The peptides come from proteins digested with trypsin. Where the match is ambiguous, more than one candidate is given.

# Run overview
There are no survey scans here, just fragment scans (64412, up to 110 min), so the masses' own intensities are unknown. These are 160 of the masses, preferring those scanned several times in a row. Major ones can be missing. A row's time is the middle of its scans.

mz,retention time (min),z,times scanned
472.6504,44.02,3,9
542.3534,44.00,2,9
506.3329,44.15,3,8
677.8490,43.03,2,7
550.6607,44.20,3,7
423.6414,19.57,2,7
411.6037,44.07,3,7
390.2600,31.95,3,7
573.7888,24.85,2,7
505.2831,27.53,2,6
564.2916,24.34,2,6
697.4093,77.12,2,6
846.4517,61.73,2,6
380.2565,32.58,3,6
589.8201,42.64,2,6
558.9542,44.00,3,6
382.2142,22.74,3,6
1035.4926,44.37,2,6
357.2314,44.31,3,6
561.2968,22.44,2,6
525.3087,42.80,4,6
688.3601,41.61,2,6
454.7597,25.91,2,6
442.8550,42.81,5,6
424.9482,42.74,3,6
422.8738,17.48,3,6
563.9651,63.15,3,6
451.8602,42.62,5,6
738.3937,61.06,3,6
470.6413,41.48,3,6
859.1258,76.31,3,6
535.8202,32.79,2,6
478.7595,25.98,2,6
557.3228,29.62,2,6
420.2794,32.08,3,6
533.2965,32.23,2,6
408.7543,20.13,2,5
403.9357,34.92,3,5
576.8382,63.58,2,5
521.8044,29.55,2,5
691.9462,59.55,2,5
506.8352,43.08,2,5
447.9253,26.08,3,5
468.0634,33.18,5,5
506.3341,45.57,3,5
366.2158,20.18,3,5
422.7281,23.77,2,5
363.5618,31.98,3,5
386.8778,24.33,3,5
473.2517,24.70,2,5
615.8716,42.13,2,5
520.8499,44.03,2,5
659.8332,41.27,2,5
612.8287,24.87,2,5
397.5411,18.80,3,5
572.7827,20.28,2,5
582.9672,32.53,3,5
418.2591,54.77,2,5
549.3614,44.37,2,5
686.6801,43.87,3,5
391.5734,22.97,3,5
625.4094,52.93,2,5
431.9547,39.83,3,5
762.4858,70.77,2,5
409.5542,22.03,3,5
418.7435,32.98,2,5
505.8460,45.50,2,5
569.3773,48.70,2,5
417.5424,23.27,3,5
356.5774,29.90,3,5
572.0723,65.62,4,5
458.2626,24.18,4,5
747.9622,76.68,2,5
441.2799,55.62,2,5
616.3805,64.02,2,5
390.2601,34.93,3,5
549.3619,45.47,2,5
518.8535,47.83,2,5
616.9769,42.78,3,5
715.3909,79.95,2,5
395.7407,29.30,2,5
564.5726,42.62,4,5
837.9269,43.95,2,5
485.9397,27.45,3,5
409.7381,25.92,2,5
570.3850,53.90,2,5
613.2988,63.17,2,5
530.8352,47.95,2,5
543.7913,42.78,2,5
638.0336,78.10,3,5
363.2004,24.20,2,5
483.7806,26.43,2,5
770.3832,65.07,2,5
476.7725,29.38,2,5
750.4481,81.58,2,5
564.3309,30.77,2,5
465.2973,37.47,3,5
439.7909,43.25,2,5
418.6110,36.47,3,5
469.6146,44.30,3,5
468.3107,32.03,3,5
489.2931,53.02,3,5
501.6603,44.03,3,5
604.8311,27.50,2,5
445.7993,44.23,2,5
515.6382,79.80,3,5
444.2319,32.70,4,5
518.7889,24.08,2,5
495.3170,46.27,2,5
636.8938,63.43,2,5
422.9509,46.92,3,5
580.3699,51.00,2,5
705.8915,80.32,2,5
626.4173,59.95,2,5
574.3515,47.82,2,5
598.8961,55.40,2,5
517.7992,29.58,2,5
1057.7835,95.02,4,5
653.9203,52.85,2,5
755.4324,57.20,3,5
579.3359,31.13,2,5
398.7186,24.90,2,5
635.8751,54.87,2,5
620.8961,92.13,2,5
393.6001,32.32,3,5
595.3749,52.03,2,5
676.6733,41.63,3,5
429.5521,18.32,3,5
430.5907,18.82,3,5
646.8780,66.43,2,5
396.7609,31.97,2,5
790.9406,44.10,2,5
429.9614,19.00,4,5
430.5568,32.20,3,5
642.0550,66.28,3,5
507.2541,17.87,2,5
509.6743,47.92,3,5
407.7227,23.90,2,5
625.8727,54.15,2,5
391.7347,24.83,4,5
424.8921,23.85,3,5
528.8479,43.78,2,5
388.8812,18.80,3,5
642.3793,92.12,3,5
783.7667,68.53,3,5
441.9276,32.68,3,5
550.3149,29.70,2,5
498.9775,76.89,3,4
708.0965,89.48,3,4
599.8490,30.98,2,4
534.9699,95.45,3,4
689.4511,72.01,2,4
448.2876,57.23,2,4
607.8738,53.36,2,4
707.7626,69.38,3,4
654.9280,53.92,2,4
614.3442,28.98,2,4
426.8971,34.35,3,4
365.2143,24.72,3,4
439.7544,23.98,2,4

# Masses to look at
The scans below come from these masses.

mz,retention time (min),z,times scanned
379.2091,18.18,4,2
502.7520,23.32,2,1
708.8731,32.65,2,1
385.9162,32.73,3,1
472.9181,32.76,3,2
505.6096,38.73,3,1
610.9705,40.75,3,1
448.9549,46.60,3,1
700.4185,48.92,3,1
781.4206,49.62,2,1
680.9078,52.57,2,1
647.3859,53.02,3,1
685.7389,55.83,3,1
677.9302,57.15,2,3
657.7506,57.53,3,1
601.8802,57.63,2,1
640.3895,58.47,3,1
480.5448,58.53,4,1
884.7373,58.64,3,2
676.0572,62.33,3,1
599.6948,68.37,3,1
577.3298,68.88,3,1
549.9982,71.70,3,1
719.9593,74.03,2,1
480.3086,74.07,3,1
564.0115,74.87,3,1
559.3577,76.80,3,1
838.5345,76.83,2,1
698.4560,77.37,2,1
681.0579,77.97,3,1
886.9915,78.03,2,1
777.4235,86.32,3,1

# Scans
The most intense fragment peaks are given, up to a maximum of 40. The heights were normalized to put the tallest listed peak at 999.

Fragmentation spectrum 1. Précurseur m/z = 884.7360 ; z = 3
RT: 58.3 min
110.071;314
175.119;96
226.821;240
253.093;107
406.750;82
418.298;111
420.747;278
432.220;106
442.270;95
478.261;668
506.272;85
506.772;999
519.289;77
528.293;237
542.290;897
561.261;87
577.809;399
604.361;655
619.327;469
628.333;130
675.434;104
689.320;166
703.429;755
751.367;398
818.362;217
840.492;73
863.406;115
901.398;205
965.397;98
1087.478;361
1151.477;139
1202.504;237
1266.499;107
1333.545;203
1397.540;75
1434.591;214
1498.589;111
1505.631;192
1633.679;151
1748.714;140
Identified fragments: 175.119 y(1), 432.220 y(3), 561.261 y(4), 689.320 y(5), 818.362 y(6), 965.397 y(7), 1151.477 y(8), 1266.499 y(9), 1397.540 y(10), 1498.589 y(11), 418.298 b(1), 604.361 b(3), 703.429 b(4), 840.492 b(5), 420.747 b(5)²⁺, 478.261 b(6)²⁺, 506.772 b(7)²⁺, 542.290 b(8)²⁺, 577.809 b(9)²⁺, 628.333 b(10)²⁺, 751.367 b(12)²⁺, 901.398 y(7)-CH4SO, 1087.478 y(8)-CH4SO, 1202.504 y(9)-CH4SO, 1333.545 y(10)-CH4SO, 1434.591 y(11)-CH4SO, 1505.631 y(12)-CH4SO, 1633.679 y(14)-CH4SO, 1748.714 y(15)-CH4SO, 619.327 b(10)-H2O²⁺, 675.434 a(4), 863.406 precursor-CH4SO³⁺, 253.093 internal HD, 110.071 imm(H)
Best candidate: (+304.21)-IGEVHDGAATMDWM(+15.99)EQEQER
Assignment confidence: secure
Also possible: -

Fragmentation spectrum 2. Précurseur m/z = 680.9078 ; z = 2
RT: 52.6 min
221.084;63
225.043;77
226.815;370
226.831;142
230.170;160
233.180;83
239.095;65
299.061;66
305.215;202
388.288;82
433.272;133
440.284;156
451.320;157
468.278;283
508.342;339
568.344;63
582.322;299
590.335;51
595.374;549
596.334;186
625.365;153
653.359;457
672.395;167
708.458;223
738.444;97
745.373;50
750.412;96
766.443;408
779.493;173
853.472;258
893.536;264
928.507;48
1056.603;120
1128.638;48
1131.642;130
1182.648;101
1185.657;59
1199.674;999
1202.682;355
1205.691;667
Identified fragments: 451.320 y(1), 508.342 y(2), 595.374 y(3), 708.458 y(4), 779.493 y(5), 893.536 y(6), 468.278 b(1), 582.322 b(2), 653.359 b(3), 766.443 b(4), 853.472 b(5), 440.284 a(1), 625.365 a(3), 738.444 a(4), 672.395 precursor-NH3²⁺, 305.215 whole tag
Best candidate: (+304.21)-YNALSGK(+304.21)
Assignment confidence: secure
Also possible: -

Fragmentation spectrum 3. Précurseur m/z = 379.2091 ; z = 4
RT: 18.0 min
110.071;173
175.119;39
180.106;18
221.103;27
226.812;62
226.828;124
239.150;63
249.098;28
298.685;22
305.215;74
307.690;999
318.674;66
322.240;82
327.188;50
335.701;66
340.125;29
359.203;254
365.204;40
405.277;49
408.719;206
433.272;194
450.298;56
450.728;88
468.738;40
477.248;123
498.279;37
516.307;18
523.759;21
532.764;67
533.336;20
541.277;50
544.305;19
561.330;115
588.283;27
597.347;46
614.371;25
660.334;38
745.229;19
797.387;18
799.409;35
Identified fragments: 175.119 y(1), 359.203 y(3), 180.106 y(3)²⁺, 614.371 y(5), 307.690 y(5)²⁺, 365.204 y(6)²⁺, 408.719 y(7)²⁺, 477.248 y(8)²⁺, 541.277 y(9)²⁺, 433.272 b(1), 561.330 b(2), 450.728 b(5)²⁺, 498.279 y(4)-NH3, 597.347 y(5)-NH3, 298.685 y(5)-H2O²⁺, 799.409 y(7)-NH3, 468.738 y(8)-NH3²⁺, 532.764 y(9)-NH3²⁺, 544.305 b(2)-NH3, 405.277 a(1), 533.336 a(2), 340.125 internal HSD, 110.071 imm(H), 305.215 whole tag
Best candidate: (+304.21)-QQHSDVRPSR
Assignment confidence: secure
Also possible: -

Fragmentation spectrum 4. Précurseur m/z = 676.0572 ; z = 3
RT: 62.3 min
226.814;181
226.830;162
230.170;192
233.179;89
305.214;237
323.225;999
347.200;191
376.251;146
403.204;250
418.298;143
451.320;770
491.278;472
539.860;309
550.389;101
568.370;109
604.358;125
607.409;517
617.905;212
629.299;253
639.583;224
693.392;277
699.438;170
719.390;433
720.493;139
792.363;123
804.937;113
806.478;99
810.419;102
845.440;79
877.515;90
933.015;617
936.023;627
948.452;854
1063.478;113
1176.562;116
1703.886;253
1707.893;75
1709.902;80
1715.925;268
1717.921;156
Identified fragments: 403.204 y(4), 629.299 y(6), 792.363 y(7), 948.452 y(9), 1063.478 y(10), 1176.562 y(11), 804.937 y(12)²⁺, 418.298 b(1), 539.860 b(4)²⁺, 568.370 b(5)²⁺, 617.905 b(6)²⁺, 699.438 b(7)²⁺, 305.214 whole tag
Best candidate: (+304.21)-LK(+304.21)LDGVYPEGGNR
Assignment confidence: secure
Also possible: -

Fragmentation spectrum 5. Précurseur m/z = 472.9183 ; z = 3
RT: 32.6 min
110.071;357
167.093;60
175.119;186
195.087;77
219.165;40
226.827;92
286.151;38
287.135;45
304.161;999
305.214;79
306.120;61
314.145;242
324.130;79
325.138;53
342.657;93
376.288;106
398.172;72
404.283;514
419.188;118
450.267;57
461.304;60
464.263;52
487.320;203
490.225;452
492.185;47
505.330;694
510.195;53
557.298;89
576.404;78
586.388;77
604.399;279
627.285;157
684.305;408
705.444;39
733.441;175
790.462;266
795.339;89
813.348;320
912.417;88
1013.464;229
Identified fragments: 175.119 y(1), 304.161 y(2), 419.188 y(3), 490.225 y(4), 627.285 y(5), 314.145 y(5)²⁺, 684.305 y(6), 342.657 y(6)²⁺, 813.348 y(7), 912.417 y(8), 1013.464 y(9), 404.283 b(1), 505.330 b(2), 604.399 b(3), 733.441 b(4), 790.462 b(5), 464.263 b(6)²⁺, 557.298 b(8)²⁺, 286.151 y(2)-H2O, 287.135 y(2)-NH3, 795.339 y(7)-H2O, 398.172 y(7)-H2O²⁺, 487.320 b(2)-H2O, 586.388 b(3)-H2O, 376.288 a(1), 576.404 a(3), 705.444 a(4), 167.093 internal GH-CO, 195.087 internal GH, 306.120 internal EGH-H2O, 324.130 internal EGH, 110.071 imm(H), 305.214 whole tag
Best candidate: (+304.21)-VTVEGHADER
Assignment confidence: secure
Also possible: -

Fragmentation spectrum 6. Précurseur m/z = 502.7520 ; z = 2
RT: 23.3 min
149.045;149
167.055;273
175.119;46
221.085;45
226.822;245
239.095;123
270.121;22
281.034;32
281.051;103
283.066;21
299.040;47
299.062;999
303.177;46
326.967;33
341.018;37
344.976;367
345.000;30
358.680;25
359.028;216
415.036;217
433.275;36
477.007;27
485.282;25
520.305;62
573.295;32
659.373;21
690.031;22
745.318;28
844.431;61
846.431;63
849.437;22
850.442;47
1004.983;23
Identified fragments: -
Best candidate: no reliable match

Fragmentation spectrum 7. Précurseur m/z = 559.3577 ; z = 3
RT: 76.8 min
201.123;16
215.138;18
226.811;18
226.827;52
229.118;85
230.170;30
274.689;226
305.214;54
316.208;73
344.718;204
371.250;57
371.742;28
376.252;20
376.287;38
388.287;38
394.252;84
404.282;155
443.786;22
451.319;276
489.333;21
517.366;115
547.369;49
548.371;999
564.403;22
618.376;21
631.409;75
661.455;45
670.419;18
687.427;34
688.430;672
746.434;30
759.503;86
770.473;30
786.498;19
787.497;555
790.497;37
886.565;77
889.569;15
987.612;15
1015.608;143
Identified fragments: 451.319 y(1), 548.371 y(2), 274.689 y(2)²⁺, 661.455 y(3), 790.497 y(4), 889.569 y(5), 404.282 b(1), 517.366 b(2), 631.409 b(3), 688.430 b(4), 787.497 b(5), 886.565 b(6), 1015.608 b(7), 670.419 b(4)-H2O, 770.473 b(5)-NH3, 376.287 a(1), 759.503 a(5), 987.612 a(7), 201.123 internal VE-CO, 229.118 internal VE, 305.214 whole tag
Best candidate: (+304.21)-VINGVVELPK(+304.21)
Assignment confidence: secure
Also possible: -

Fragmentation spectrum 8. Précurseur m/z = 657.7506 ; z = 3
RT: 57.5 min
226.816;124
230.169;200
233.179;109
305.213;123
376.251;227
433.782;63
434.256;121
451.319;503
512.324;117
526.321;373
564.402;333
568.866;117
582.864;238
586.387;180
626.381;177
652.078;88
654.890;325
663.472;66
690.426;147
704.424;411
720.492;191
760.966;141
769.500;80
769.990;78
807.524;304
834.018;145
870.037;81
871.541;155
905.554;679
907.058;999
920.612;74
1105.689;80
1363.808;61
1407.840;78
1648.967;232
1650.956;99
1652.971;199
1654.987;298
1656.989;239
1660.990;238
Identified fragments: 451.319 y(1), 564.402 y(2), 663.472 y(3), 720.492 y(4), 807.524 y(5), 920.612 y(6), 1105.689 y(8), 769.500 y(9)²⁺, 434.256 b(1), 433.782 b(2)²⁺, 526.321 b(4)²⁺, 582.864 b(5)²⁺, 626.381 b(6)²⁺, 654.890 b(7)²⁺, 1407.840 b(8), 704.424 b(8)²⁺, 760.966 b(9)²⁺, 652.078 precursor-NH3³⁺, 305.213 whole tag
Best candidate: (+304.21)-EK(+304.21)GQLSGVIK(+304.21)
Assignment confidence: secure
Also possible: -

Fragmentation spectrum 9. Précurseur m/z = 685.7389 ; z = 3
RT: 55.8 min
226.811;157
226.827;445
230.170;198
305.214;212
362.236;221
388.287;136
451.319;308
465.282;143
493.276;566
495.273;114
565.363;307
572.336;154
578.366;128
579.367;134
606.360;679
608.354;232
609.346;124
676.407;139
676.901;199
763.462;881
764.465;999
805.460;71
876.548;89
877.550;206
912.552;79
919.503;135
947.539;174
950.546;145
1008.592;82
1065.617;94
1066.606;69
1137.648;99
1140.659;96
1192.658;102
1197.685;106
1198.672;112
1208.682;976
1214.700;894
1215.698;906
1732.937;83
Identified fragments: 451.319 y(1), 565.363 y(2), 912.552 y(5), 572.336 b(5)²⁺, 305.214 whole tag
Best candidate: (+304.21)-K(+304.21)AGYDYALNK(+304.21)
Assignment confidence: probable
Also possible: -

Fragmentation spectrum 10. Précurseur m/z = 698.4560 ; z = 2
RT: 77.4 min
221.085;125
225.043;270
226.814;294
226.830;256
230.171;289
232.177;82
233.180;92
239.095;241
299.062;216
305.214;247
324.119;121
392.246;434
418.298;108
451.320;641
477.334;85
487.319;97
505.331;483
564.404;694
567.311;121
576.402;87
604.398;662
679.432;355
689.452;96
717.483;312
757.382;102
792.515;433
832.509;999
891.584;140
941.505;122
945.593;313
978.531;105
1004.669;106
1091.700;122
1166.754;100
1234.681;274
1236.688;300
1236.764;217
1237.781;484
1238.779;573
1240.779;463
Identified fragments: 451.320 y(1), 564.404 y(2), 679.432 y(3), 792.515 y(4), 891.584 y(5), 1004.669 y(6), 392.246 b(1), 505.331 b(2), 604.398 b(3), 717.483 b(4), 832.509 b(5), 945.593 b(6), 487.319 b(2)-H2O, 477.334 a(2), 576.402 a(3), 689.452 precursor-H2O²⁺, 305.214 whole tag
Best candidate: (+304.21)-SLVLDIK(+304.21)
Assignment confidence: secure
Also possible: -

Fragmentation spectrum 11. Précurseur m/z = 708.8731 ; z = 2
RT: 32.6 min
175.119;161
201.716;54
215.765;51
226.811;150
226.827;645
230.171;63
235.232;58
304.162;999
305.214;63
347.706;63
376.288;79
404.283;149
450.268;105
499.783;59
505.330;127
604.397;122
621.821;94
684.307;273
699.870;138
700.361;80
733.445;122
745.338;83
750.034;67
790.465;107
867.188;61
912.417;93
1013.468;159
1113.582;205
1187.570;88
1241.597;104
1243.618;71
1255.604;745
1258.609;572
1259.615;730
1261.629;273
Same neutral mass as scan 5, in a different charge state and at about the same time. Recurring here: that scan's b(3), b(4), b(5), y(1), y(2), y(6), y(8) and y(9).
Identified fragments: 175.119 y(1), 304.162 y(2), 684.307 y(6), 912.417 y(8), 1013.468 y(9), 404.283 b(1), 505.330 b(2), 604.397 b(3), 733.445 b(4), 790.465 b(5), 499.783 b(7)²⁺, 1113.582 b(8), 621.821 b(9)²⁺, 376.288 a(1), 699.870 precursor-H2O²⁺, 700.361 precursor-NH3²⁺, 305.214 whole tag
Best candidate: (+304.21)-VTVEGHADER
Assignment confidence: secure
Also possible: -

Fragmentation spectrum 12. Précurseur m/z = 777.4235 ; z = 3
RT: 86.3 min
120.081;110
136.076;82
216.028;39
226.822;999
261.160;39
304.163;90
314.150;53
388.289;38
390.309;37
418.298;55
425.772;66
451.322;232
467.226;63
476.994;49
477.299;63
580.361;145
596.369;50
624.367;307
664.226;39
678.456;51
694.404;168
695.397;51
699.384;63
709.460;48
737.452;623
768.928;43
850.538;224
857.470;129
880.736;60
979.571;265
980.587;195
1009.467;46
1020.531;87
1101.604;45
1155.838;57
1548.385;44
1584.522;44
Identified fragments: 451.322 y(1), 580.361 y(2), 694.404 y(3), 857.470 y(4), 1020.531 y(5), 477.299 b(2), 624.367 b(3), 737.452 b(4), 850.538 b(5), 979.571 b(6), 596.369 a(3), 709.460 a(4), 261.160 internal FL, 120.081 imm(F), 136.076 imm(Y)
Best candidate: (+304.21)-TAFLIEPSFYYNEK(+304.21)
Assignment confidence: secure
Also possible: -

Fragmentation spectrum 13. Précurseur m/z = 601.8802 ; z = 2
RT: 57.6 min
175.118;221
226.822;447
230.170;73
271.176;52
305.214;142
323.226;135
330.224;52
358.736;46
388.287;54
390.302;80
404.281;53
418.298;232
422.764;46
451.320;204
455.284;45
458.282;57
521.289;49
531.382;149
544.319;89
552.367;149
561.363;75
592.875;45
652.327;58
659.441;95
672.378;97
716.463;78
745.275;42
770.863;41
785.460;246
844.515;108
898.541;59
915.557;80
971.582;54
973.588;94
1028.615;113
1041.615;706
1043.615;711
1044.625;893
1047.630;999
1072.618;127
Identified fragments: 175.118 y(1), 544.319 y(5), 672.378 y(6), 785.460 y(7), 418.298 b(1), 531.382 b(2), 659.441 b(3), 716.463 b(4), 844.515 b(5), 915.557 b(6), 271.176 y(2)-NH3, 390.302 a(1), 592.875 precursor-H2O²⁺, 305.214 whole tag
Best candidate: (+304.21)-ILQGQALR
Assignment confidence: secure
Also possible: -

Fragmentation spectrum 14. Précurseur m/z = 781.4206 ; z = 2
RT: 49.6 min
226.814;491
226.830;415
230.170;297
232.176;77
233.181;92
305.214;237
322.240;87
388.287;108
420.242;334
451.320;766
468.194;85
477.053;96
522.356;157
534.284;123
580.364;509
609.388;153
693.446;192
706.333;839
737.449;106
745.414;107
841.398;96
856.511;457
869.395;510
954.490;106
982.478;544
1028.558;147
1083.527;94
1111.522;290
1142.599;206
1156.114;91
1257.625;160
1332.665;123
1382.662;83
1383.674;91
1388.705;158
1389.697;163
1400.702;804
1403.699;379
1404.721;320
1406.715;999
Identified fragments: 451.320 y(1), 580.364 y(2), 693.446 y(3), 856.511 y(4), 1028.558 y(6), 1142.599 y(7), 420.242 b(1), 534.284 b(2), 706.333 b(4), 869.395 b(5), 982.478 b(6), 1111.522 b(7), 841.398 a(5), 954.490 a(6), 1083.527 a(7), 305.214 whole tag
Best candidate: (+304.21)-DNGDYIEK(+304.21)
Assignment confidence: secure
Also possible: -

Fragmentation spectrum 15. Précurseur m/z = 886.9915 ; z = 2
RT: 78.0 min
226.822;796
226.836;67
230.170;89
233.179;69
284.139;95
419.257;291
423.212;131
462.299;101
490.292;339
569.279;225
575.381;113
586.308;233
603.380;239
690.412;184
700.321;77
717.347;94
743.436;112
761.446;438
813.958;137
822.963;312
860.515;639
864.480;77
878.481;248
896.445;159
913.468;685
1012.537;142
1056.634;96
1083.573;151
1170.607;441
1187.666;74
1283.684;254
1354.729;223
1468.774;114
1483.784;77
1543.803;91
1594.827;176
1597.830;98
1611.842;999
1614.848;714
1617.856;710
Identified fragments: 586.308 y(4), 717.347 y(5), 913.468 y(7), 1012.537 y(8), 1083.573 y(9), 1170.607 y(10), 1283.684 y(11), 1354.729 y(12), 419.257 b(1), 490.292 b(2), 603.380 b(3), 690.412 b(4), 761.446 b(5), 860.515 b(6), 1056.634 b(8), 1187.666 b(9), 813.958 b(12)²⁺, 569.279 y(4)-NH3, 700.321 y(5)-NH3, 896.445 y(7)-NH3, 743.436 b(5)-H2O, 462.299 a(2), 575.381 a(3), 878.481 precursor-NH3²⁺, 284.139 internal PW
Best candidate: (+304.21)-NAISAVPVMPWRQ
Assignment confidence: secure
Also possible: -

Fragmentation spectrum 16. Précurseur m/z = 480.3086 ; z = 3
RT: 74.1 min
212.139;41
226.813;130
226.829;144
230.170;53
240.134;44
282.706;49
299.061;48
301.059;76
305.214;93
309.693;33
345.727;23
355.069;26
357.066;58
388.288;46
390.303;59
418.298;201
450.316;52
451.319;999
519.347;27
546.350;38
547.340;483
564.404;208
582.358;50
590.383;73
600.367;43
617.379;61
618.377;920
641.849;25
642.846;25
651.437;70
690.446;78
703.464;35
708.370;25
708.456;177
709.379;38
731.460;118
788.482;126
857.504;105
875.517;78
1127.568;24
Identified fragments: 451.319 y(1), 564.404 y(2), 282.706 y(2)²⁺, 651.437 y(3), 708.456 y(4), 418.298 b(1), 547.340 b(2), 618.377 b(3), 731.460 b(4), 788.482 b(5), 875.517 b(6), 690.446 y(4)-H2O, 345.727 y(4)-H2O²⁺, 600.367 b(3)-H2O, 857.504 b(6)-H2O, 390.303 a(1), 519.347 a(2), 590.383 a(3), 703.464 a(4), 305.214 whole tag
Best candidate: (+304.21)-IEALGSLK(+304.21)
Assignment confidence: secure
Also possible: -

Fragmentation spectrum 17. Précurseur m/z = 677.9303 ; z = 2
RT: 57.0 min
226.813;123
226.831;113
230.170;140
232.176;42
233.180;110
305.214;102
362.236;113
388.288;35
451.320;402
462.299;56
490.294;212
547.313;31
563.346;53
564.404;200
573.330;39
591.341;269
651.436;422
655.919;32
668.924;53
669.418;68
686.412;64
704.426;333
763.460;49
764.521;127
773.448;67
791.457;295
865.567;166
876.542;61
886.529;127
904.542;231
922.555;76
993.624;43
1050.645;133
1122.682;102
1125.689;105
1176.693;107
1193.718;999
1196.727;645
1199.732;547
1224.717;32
Identified fragments: 451.320 y(1), 564.404 y(2), 651.436 y(3), 764.521 y(4), 865.567 y(5), 993.624 y(6), 362.236 b(1), 490.294 b(2), 591.341 b(3), 704.426 b(4), 791.457 b(5), 904.542 b(6), 573.330 b(3)-H2O, 686.412 b(4)-H2O, 773.448 b(5)-H2O, 886.529 b(6)-H2O, 462.299 a(2), 563.346 a(3), 763.460 a(5), 876.542 a(6), 668.924 precursor-H2O²⁺, 669.418 precursor-NH3²⁺, 305.214 whole tag
Best candidate: (+304.21)-GQTLSLK(+304.21)
Assignment confidence: secure
Also possible: -

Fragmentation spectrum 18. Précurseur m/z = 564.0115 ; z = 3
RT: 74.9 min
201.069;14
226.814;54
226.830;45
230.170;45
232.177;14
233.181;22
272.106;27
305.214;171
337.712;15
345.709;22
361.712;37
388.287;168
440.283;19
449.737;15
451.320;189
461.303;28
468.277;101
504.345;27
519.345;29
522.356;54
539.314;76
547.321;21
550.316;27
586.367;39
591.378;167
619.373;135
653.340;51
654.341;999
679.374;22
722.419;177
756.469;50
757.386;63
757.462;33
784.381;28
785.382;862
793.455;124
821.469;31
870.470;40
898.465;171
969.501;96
Identified fragments: 586.367 y(5), 756.469 y(7), 519.345 b(2), 821.469 b(6), 305.214 whole tag
Best candidate: (+304.21)-TISGTGLGLAIVQR
Assignment confidence: probable
Also possible: -

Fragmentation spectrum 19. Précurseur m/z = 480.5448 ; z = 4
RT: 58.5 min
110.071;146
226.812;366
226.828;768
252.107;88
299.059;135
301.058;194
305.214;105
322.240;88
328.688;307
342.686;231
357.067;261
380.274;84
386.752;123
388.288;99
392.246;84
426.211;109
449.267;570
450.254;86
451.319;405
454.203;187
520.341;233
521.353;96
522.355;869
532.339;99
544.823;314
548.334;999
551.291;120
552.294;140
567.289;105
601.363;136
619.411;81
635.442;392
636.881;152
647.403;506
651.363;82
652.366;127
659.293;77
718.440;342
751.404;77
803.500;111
Identified fragments: 451.319 y(1), 522.355 y(2), 635.442 y(3), 386.752 y(4)²⁺, 544.823 y(7)²⁺, 601.363 y(8)²⁺, 636.881 y(9)²⁺, 392.246 b(1), 449.267 b(2), 548.334 b(3), 647.403 b(4), 718.440 b(5), 520.341 a(3), 619.411 a(4), 252.107 internal NH, 454.203 internal TTNH, 110.071 imm(H), 305.214 whole tag
Best candidate: (+304.21)-SGVVAITTNHIAK(+304.21)
Assignment confidence: secure
Also possible: -

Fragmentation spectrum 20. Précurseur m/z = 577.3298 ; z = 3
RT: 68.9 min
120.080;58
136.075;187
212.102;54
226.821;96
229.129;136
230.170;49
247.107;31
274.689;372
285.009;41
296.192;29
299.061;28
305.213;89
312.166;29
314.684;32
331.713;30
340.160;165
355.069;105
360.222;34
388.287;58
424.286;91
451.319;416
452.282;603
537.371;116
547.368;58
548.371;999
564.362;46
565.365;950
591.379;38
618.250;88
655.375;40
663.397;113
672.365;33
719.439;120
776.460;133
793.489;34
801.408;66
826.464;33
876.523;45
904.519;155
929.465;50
Identified fragments: 451.319 y(1), 548.371 y(2), 274.689 y(2)²⁺, 663.397 y(3), 826.464 y(4), 452.282 b(1), 565.365 b(2), 719.439 b(4), 776.460 b(5), 904.519 b(6), 424.286 a(1), 537.371 a(2), 876.523 a(6), 212.102 internal PGG, 340.160 internal PGGQ, 618.250 internal PGGQYD, 120.080 imm(F), 136.075 imm(Y), 305.213 whole tag
Best candidate: (+304.21)-FLPGGQYDPK(+304.21)
Assignment confidence: secure
Also possible: -
Another precursor seems to contribute: (+304.21)-YFGEAGFGM(+15.99)K(+304.21) (3+, m/z 577.64): 655.375 y(3), 672.365 b(3), 801.408 b(4), 929.465 b(6)

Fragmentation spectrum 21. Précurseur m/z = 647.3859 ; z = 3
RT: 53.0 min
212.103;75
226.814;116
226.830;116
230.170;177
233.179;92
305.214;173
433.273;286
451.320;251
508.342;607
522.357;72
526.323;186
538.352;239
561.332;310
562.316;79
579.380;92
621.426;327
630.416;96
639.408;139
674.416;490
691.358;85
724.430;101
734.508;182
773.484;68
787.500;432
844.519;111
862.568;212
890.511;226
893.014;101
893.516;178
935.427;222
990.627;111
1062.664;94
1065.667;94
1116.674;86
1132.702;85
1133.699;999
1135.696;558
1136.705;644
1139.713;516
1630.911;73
Identified fragments: 451.320 y(1), 508.342 y(2), 579.380 y(3), 526.323 b(4)²⁺, 305.214 whole tag
Best candidate: (+304.21)-K(+304.21)AQDFYAGK(+304.21)
Assignment confidence: probable
Also possible: -
Another precursor seems to contribute: (+304.21)-GEAEEDPNAWSK(+304.21) (3+, m/z 647.67): 538.352 y(2), 562.316 b(3), 691.358 b(4), 724.430 y(3), 935.427 b(6)

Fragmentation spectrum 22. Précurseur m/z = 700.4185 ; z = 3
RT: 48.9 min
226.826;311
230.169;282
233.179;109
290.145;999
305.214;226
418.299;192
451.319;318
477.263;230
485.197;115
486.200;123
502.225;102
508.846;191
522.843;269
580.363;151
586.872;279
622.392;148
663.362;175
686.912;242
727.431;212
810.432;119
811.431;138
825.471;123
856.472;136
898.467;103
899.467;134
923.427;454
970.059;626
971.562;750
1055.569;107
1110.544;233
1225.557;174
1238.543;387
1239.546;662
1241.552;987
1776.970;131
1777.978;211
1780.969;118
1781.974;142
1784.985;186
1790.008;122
Identified fragments: 451.319 y(1), 580.363 y(2), 727.431 y(3), 856.472 y(4), 1055.569 y(6), 418.299 b(1), 522.843 b(4)²⁺, 586.872 b(5)²⁺, 622.392 b(6)²⁺, 686.912 b(7)²⁺, 305.214 whole tag
Best candidate: (+304.21)-LK(+304.21)GHQAEFEK(+304.21)
Assignment confidence: secure
Also possible: -

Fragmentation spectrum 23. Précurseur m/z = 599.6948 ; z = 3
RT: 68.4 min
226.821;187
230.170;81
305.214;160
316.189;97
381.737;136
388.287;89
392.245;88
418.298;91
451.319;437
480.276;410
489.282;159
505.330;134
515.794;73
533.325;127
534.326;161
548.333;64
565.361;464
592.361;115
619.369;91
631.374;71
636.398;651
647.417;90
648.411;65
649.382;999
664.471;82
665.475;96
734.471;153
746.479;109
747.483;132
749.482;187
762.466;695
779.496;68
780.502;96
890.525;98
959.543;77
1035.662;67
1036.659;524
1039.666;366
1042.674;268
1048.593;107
Identified fragments: 451.319 y(1), 565.361 y(2), 636.398 y(3), 749.482 y(4), 392.245 b(1), 505.330 b(2), 592.361 b(3), 649.382 b(4), 762.466 b(5), 890.525 b(6), 1048.593 b(8), 548.333 y(2)-NH3, 619.369 y(3)-NH3, 631.374 b(4)-H2O, 959.543 b(7)-H2O, 734.471 a(5), 305.214 whole tag
Best candidate: (+304.21)-SISGIQSAIANK(+304.21)
Assignment confidence: favoured
Also possible: (+304.21)-SLSGIQSAIANK(+304.21) (outside chance)

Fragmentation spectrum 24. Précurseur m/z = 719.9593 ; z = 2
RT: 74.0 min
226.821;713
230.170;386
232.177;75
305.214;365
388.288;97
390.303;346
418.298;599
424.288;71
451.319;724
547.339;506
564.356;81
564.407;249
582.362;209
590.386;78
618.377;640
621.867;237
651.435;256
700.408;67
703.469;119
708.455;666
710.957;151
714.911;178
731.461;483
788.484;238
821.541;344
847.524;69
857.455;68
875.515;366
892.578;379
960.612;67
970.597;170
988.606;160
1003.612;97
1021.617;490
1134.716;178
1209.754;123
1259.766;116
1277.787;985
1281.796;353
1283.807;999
Same neutral mass as scan 16, at another charge and at about the same time. The peaks in common include that scan's b(3), b(4), b(5), b(6), y(1), y(2), y(3) and y(4).
Identified fragments: 451.319 y(1), 564.407 y(2), 651.435 y(3), 708.455 y(4), 821.541 y(5), 892.578 y(6), 1021.617 y(7), 418.298 b(1), 547.339 b(2), 618.377 b(3), 731.461 b(4), 788.484 b(5), 875.515 b(6), 988.606 b(7), 1003.612 y(7)-H2O, 390.303 a(1), 590.386 a(3), 703.469 a(4), 847.524 a(6), 710.957 precursor-H2O²⁺, 305.214 whole tag
Best candidate: (+304.21)-IEALGSLK(+304.21)
Assignment confidence: secure
Also possible: -

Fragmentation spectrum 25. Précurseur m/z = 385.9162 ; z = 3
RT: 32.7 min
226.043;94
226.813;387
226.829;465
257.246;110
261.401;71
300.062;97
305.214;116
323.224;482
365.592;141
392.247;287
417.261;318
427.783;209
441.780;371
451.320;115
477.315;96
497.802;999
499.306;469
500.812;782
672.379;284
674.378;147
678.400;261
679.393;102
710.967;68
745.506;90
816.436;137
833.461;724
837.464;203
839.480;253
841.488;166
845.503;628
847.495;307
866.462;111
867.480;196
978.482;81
Identified fragments: -
Best candidate: no reliable match

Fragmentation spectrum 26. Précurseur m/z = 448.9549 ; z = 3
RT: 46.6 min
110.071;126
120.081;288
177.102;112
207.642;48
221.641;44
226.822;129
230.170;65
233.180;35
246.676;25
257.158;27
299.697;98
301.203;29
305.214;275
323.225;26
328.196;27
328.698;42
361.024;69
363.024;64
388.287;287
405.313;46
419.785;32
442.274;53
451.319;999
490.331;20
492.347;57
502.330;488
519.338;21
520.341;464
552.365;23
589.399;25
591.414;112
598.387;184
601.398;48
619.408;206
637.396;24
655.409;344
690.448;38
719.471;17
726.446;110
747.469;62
Identified fragments: 451.319 y(1), 598.387 y(2), 299.697 y(2)²⁺, 655.409 y(3), 726.446 y(4), 520.341 b(2), 619.408 b(3), 690.448 b(4), 747.469 b(5), 637.396 y(3)-H2O, 502.330 b(2)-H2O, 601.398 b(3)-H2O, 301.203 b(3)-H2O²⁺, 405.313 a(1), 492.347 a(2), 591.414 a(3), 719.471 a(5), 120.081 imm(F), 305.214 whole tag
Best candidate: K(+304.21)SVAGFK(+304.21)
Assignment confidence: favoured
Also possible: -

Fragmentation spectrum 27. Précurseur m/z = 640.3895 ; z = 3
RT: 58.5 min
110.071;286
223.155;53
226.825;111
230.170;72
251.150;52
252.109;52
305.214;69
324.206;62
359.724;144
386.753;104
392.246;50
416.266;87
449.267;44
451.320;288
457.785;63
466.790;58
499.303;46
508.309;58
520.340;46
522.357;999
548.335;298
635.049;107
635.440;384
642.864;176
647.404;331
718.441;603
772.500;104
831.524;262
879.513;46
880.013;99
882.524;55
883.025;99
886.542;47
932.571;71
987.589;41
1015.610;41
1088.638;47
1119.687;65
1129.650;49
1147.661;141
Same neutral mass as scan 19, at another charge and at about the same time. Shared peaks include scan 19's b(2), b(3), b(4), b(5), y(1), y(2), y(3) and y(4)²⁺.
Identified fragments: 451.320 y(1), 522.357 y(2), 635.440 y(3), 772.500 y(4), 386.753 y(4)²⁺, 886.542 y(5), 987.589 y(6), 1088.638 y(7), 392.246 b(1), 449.267 b(2), 548.335 b(3), 647.404 b(4), 718.441 b(5), 831.524 b(6), 932.571 b(7), 1147.661 b(9), 642.864 b(10)²⁺, 1015.610 b(8)-H2O, 1129.650 b(9)-H2O, 520.340 a(3), 223.155 internal HI-CO, 251.150 internal HI, 252.109 internal NH, 110.071 imm(H), 305.214 whole tag
Best candidate: (+304.21)-SGVVAITTNHIAK(+304.21)
Assignment confidence: secure
Also possible: -

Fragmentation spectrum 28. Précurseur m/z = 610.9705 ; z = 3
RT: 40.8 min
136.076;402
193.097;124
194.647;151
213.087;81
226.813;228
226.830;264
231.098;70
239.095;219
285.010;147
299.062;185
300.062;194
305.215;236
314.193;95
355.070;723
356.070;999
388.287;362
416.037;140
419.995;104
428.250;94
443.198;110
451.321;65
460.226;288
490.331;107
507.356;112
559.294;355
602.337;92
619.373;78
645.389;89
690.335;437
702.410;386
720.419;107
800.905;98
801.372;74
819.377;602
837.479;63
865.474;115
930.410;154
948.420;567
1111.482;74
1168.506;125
Identified fragments: 460.226 y(4), 559.294 y(5), 690.335 y(6), 819.377 y(7), 948.420 y(8), 1111.482 y(9), 1168.506 y(10), 800.905 y(11)²⁺, 231.098 b(2), 720.419 b(4), 443.198 y(4)-NH3, 801.372 y(7)-H2O, 930.410 y(8)-H2O, 213.087 b(2)-H2O, 645.389 b(3)-H2O, 702.410 b(4)-H2O, 865.474 b(5)-H2O, 490.331 internal K(+304.21)G, 136.076 imm(Y), 305.215 whole tag
Best candidate: ETK(+304.21)GYEEMVNNGR
Assignment confidence: secure
Also possible: -

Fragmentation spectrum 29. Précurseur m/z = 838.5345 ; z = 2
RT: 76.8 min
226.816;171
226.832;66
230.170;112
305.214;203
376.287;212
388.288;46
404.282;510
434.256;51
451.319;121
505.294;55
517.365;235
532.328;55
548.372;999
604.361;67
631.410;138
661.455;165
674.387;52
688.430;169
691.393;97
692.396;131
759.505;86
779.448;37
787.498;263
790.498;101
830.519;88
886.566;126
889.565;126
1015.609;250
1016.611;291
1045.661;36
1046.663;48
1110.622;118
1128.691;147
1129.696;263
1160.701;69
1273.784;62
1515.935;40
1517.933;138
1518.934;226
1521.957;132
The same neutral mass as scan 7, at another charge and at about the same time. Shared peaks include that scan's b(5), b(6), b(7), y(1), y(2), y(3), y(4) and y(5).
Identified fragments: 451.319 y(1), 548.372 y(2), 661.455 y(3), 790.498 y(4), 889.565 y(5), 1045.661 y(7), 404.282 b(1), 517.365 b(2), 631.410 b(3), 688.430 b(4), 787.498 b(5), 886.566 b(6), 1015.609 b(7), 1128.691 b(8), 376.287 a(1), 759.505 a(5), 305.214 whole tag, 1016.611 b(7) iso1
Best candidate: (+304.21)-VINGVVELPK(+304.21)
Assignment confidence: secure
Also possible: -

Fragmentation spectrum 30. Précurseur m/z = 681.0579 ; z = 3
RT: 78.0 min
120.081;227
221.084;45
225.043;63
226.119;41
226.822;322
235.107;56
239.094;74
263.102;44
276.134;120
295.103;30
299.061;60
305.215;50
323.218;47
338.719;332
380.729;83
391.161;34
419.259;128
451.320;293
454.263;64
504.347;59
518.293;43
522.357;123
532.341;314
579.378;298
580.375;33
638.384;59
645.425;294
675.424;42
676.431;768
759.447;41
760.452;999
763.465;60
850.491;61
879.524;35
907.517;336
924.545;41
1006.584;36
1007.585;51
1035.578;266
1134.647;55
Identified fragments: 451.320 y(1), 522.357 y(2), 579.378 y(3), 676.431 y(4), 338.719 y(4)²⁺, 763.465 y(5), 850.491 y(6), 454.263 y(7)²⁺, 1006.584 y(8), 419.259 b(1), 532.341 b(2), 645.425 b(3), 760.452 b(4), 907.517 b(5), 1035.578 b(6), 1134.647 b(7), 504.347 a(2), 879.524 a(5), 1007.585 a(6), 226.119 internal PGA, 235.107 internal DF-CO, 263.102 internal DF, 276.134 internal FQ, 391.161 internal DFQ, 120.081 imm(F), 305.215 whole tag
Best candidate: (+304.21)-NILDFQVGSSPGAK(+304.21)
Assignment confidence: secure
Also possible: -

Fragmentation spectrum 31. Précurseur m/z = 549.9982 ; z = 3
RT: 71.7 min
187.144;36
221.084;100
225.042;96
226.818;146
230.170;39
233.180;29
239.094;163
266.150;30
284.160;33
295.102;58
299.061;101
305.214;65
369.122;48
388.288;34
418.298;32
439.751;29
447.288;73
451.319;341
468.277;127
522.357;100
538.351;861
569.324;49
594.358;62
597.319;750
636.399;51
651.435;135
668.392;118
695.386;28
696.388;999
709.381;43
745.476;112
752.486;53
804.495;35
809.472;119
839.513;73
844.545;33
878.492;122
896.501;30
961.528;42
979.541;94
Identified fragments: 451.319 y(1), 538.351 y(2), 651.435 y(3), 752.486 y(4), 839.513 y(5), 468.277 b(1), 597.319 b(2), 696.388 b(3), 809.472 b(4), 896.501 b(5), 878.492 b(5)-H2O, 979.541 b(6)-H2O, 569.324 a(2), 668.392 a(3), 305.214 whole tag
Best candidate: (+304.21)-YEVISTLSK(+304.21)
Assignment confidence: secure
Also possible: -

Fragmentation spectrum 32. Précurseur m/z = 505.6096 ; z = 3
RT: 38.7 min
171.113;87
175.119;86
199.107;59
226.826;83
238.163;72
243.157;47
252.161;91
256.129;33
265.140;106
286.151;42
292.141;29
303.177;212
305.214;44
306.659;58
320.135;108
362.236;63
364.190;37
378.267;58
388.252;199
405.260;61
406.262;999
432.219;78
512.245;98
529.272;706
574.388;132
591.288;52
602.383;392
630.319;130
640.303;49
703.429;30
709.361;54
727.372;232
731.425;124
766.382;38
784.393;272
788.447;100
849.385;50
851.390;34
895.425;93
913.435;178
Identified fragments: 175.119 y(1), 303.177 y(2), 432.219 y(3), 529.272 y(4), 265.140 y(4)²⁺, 630.319 y(5), 727.372 y(6), 364.190 y(6)²⁺, 784.393 y(7), 913.435 y(8), 406.262 b(1), 602.383 b(3), 731.425 b(4), 788.447 b(5), 286.151 y(2)-NH3, 512.245 y(4)-NH3, 306.659 y(5)-H2O²⁺, 709.361 y(6)-H2O, 766.382 y(7)-H2O, 895.425 y(8)-H2O, 378.267 a(1), 574.388 a(3), 703.429 a(4), 171.113 internal PT-CO, 199.107 internal PT, 256.129 internal GPT, 305.214 whole tag
Best candidate: (+304.21)-TPVEGPTPEQR
Assignment confidence: secure
Also possible: -

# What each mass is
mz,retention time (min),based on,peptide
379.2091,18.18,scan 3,(+304.21)-QQHSDVRPSR
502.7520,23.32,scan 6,no label
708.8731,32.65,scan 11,(+304.21)-VTVEGHADER
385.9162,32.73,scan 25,no label
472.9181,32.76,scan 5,(+304.21)-VTVEGHADER
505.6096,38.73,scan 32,(+304.21)-TPVEGPTPEQR
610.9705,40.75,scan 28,ETK(+304.21)GYEEMVNNGR
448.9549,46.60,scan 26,K(+304.21)SVAGFK(+304.21) (uncertain)
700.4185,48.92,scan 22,(+304.21)-LK(+304.21)GHQAEFEK(+304.21)
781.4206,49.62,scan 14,(+304.21)-DNGDYIEK(+304.21)
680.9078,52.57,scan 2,(+304.21)-YNALSGK(+304.21)
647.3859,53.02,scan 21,(+304.21)-K(+304.21)AQDFYAGK(+304.21)
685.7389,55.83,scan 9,(+304.21)-K(+304.21)AGYDYALNK(+304.21)
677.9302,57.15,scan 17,(+304.21)-GQTLSLK(+304.21)
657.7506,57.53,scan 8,(+304.21)-EK(+304.21)GQLSGVIK(+304.21)
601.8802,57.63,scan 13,(+304.21)-ILQGQALR
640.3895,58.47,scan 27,(+304.21)-SGVVAITTNHIAK(+304.21)
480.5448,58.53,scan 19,(+304.21)-SGVVAITTNHIAK(+304.21)
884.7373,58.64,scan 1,(+304.21)-IGEVHDGAATMDWM(+15.99)EQEQER
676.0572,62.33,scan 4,(+304.21)-LK(+304.21)LDGVYPEGGNR
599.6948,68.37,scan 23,(+304.21)-SISGIQSAIANK(+304.21) (I or L uncertain)
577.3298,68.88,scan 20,(+304.21)-FLPGGQYDPK(+304.21)
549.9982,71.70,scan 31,(+304.21)-YEVISTLSK(+304.21)
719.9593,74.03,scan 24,(+304.21)-IEALGSLK(+304.21)
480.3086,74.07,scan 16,(+304.21)-IEALGSLK(+304.21)
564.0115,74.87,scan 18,(+304.21)-TISGTGLGLAIVQR
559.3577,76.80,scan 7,(+304.21)-VINGVVELPK(+304.21)
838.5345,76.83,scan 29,(+304.21)-VINGVVELPK(+304.21)
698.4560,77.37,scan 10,(+304.21)-SLVLDIK(+304.21)
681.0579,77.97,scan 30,(+304.21)-NILDFQVGSSPGAK(+304.21)
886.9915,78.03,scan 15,(+304.21)-NAISAVPVMPWRQ
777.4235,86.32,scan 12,(+304.21)-TAFLIEPSFYYNEK(+304.21)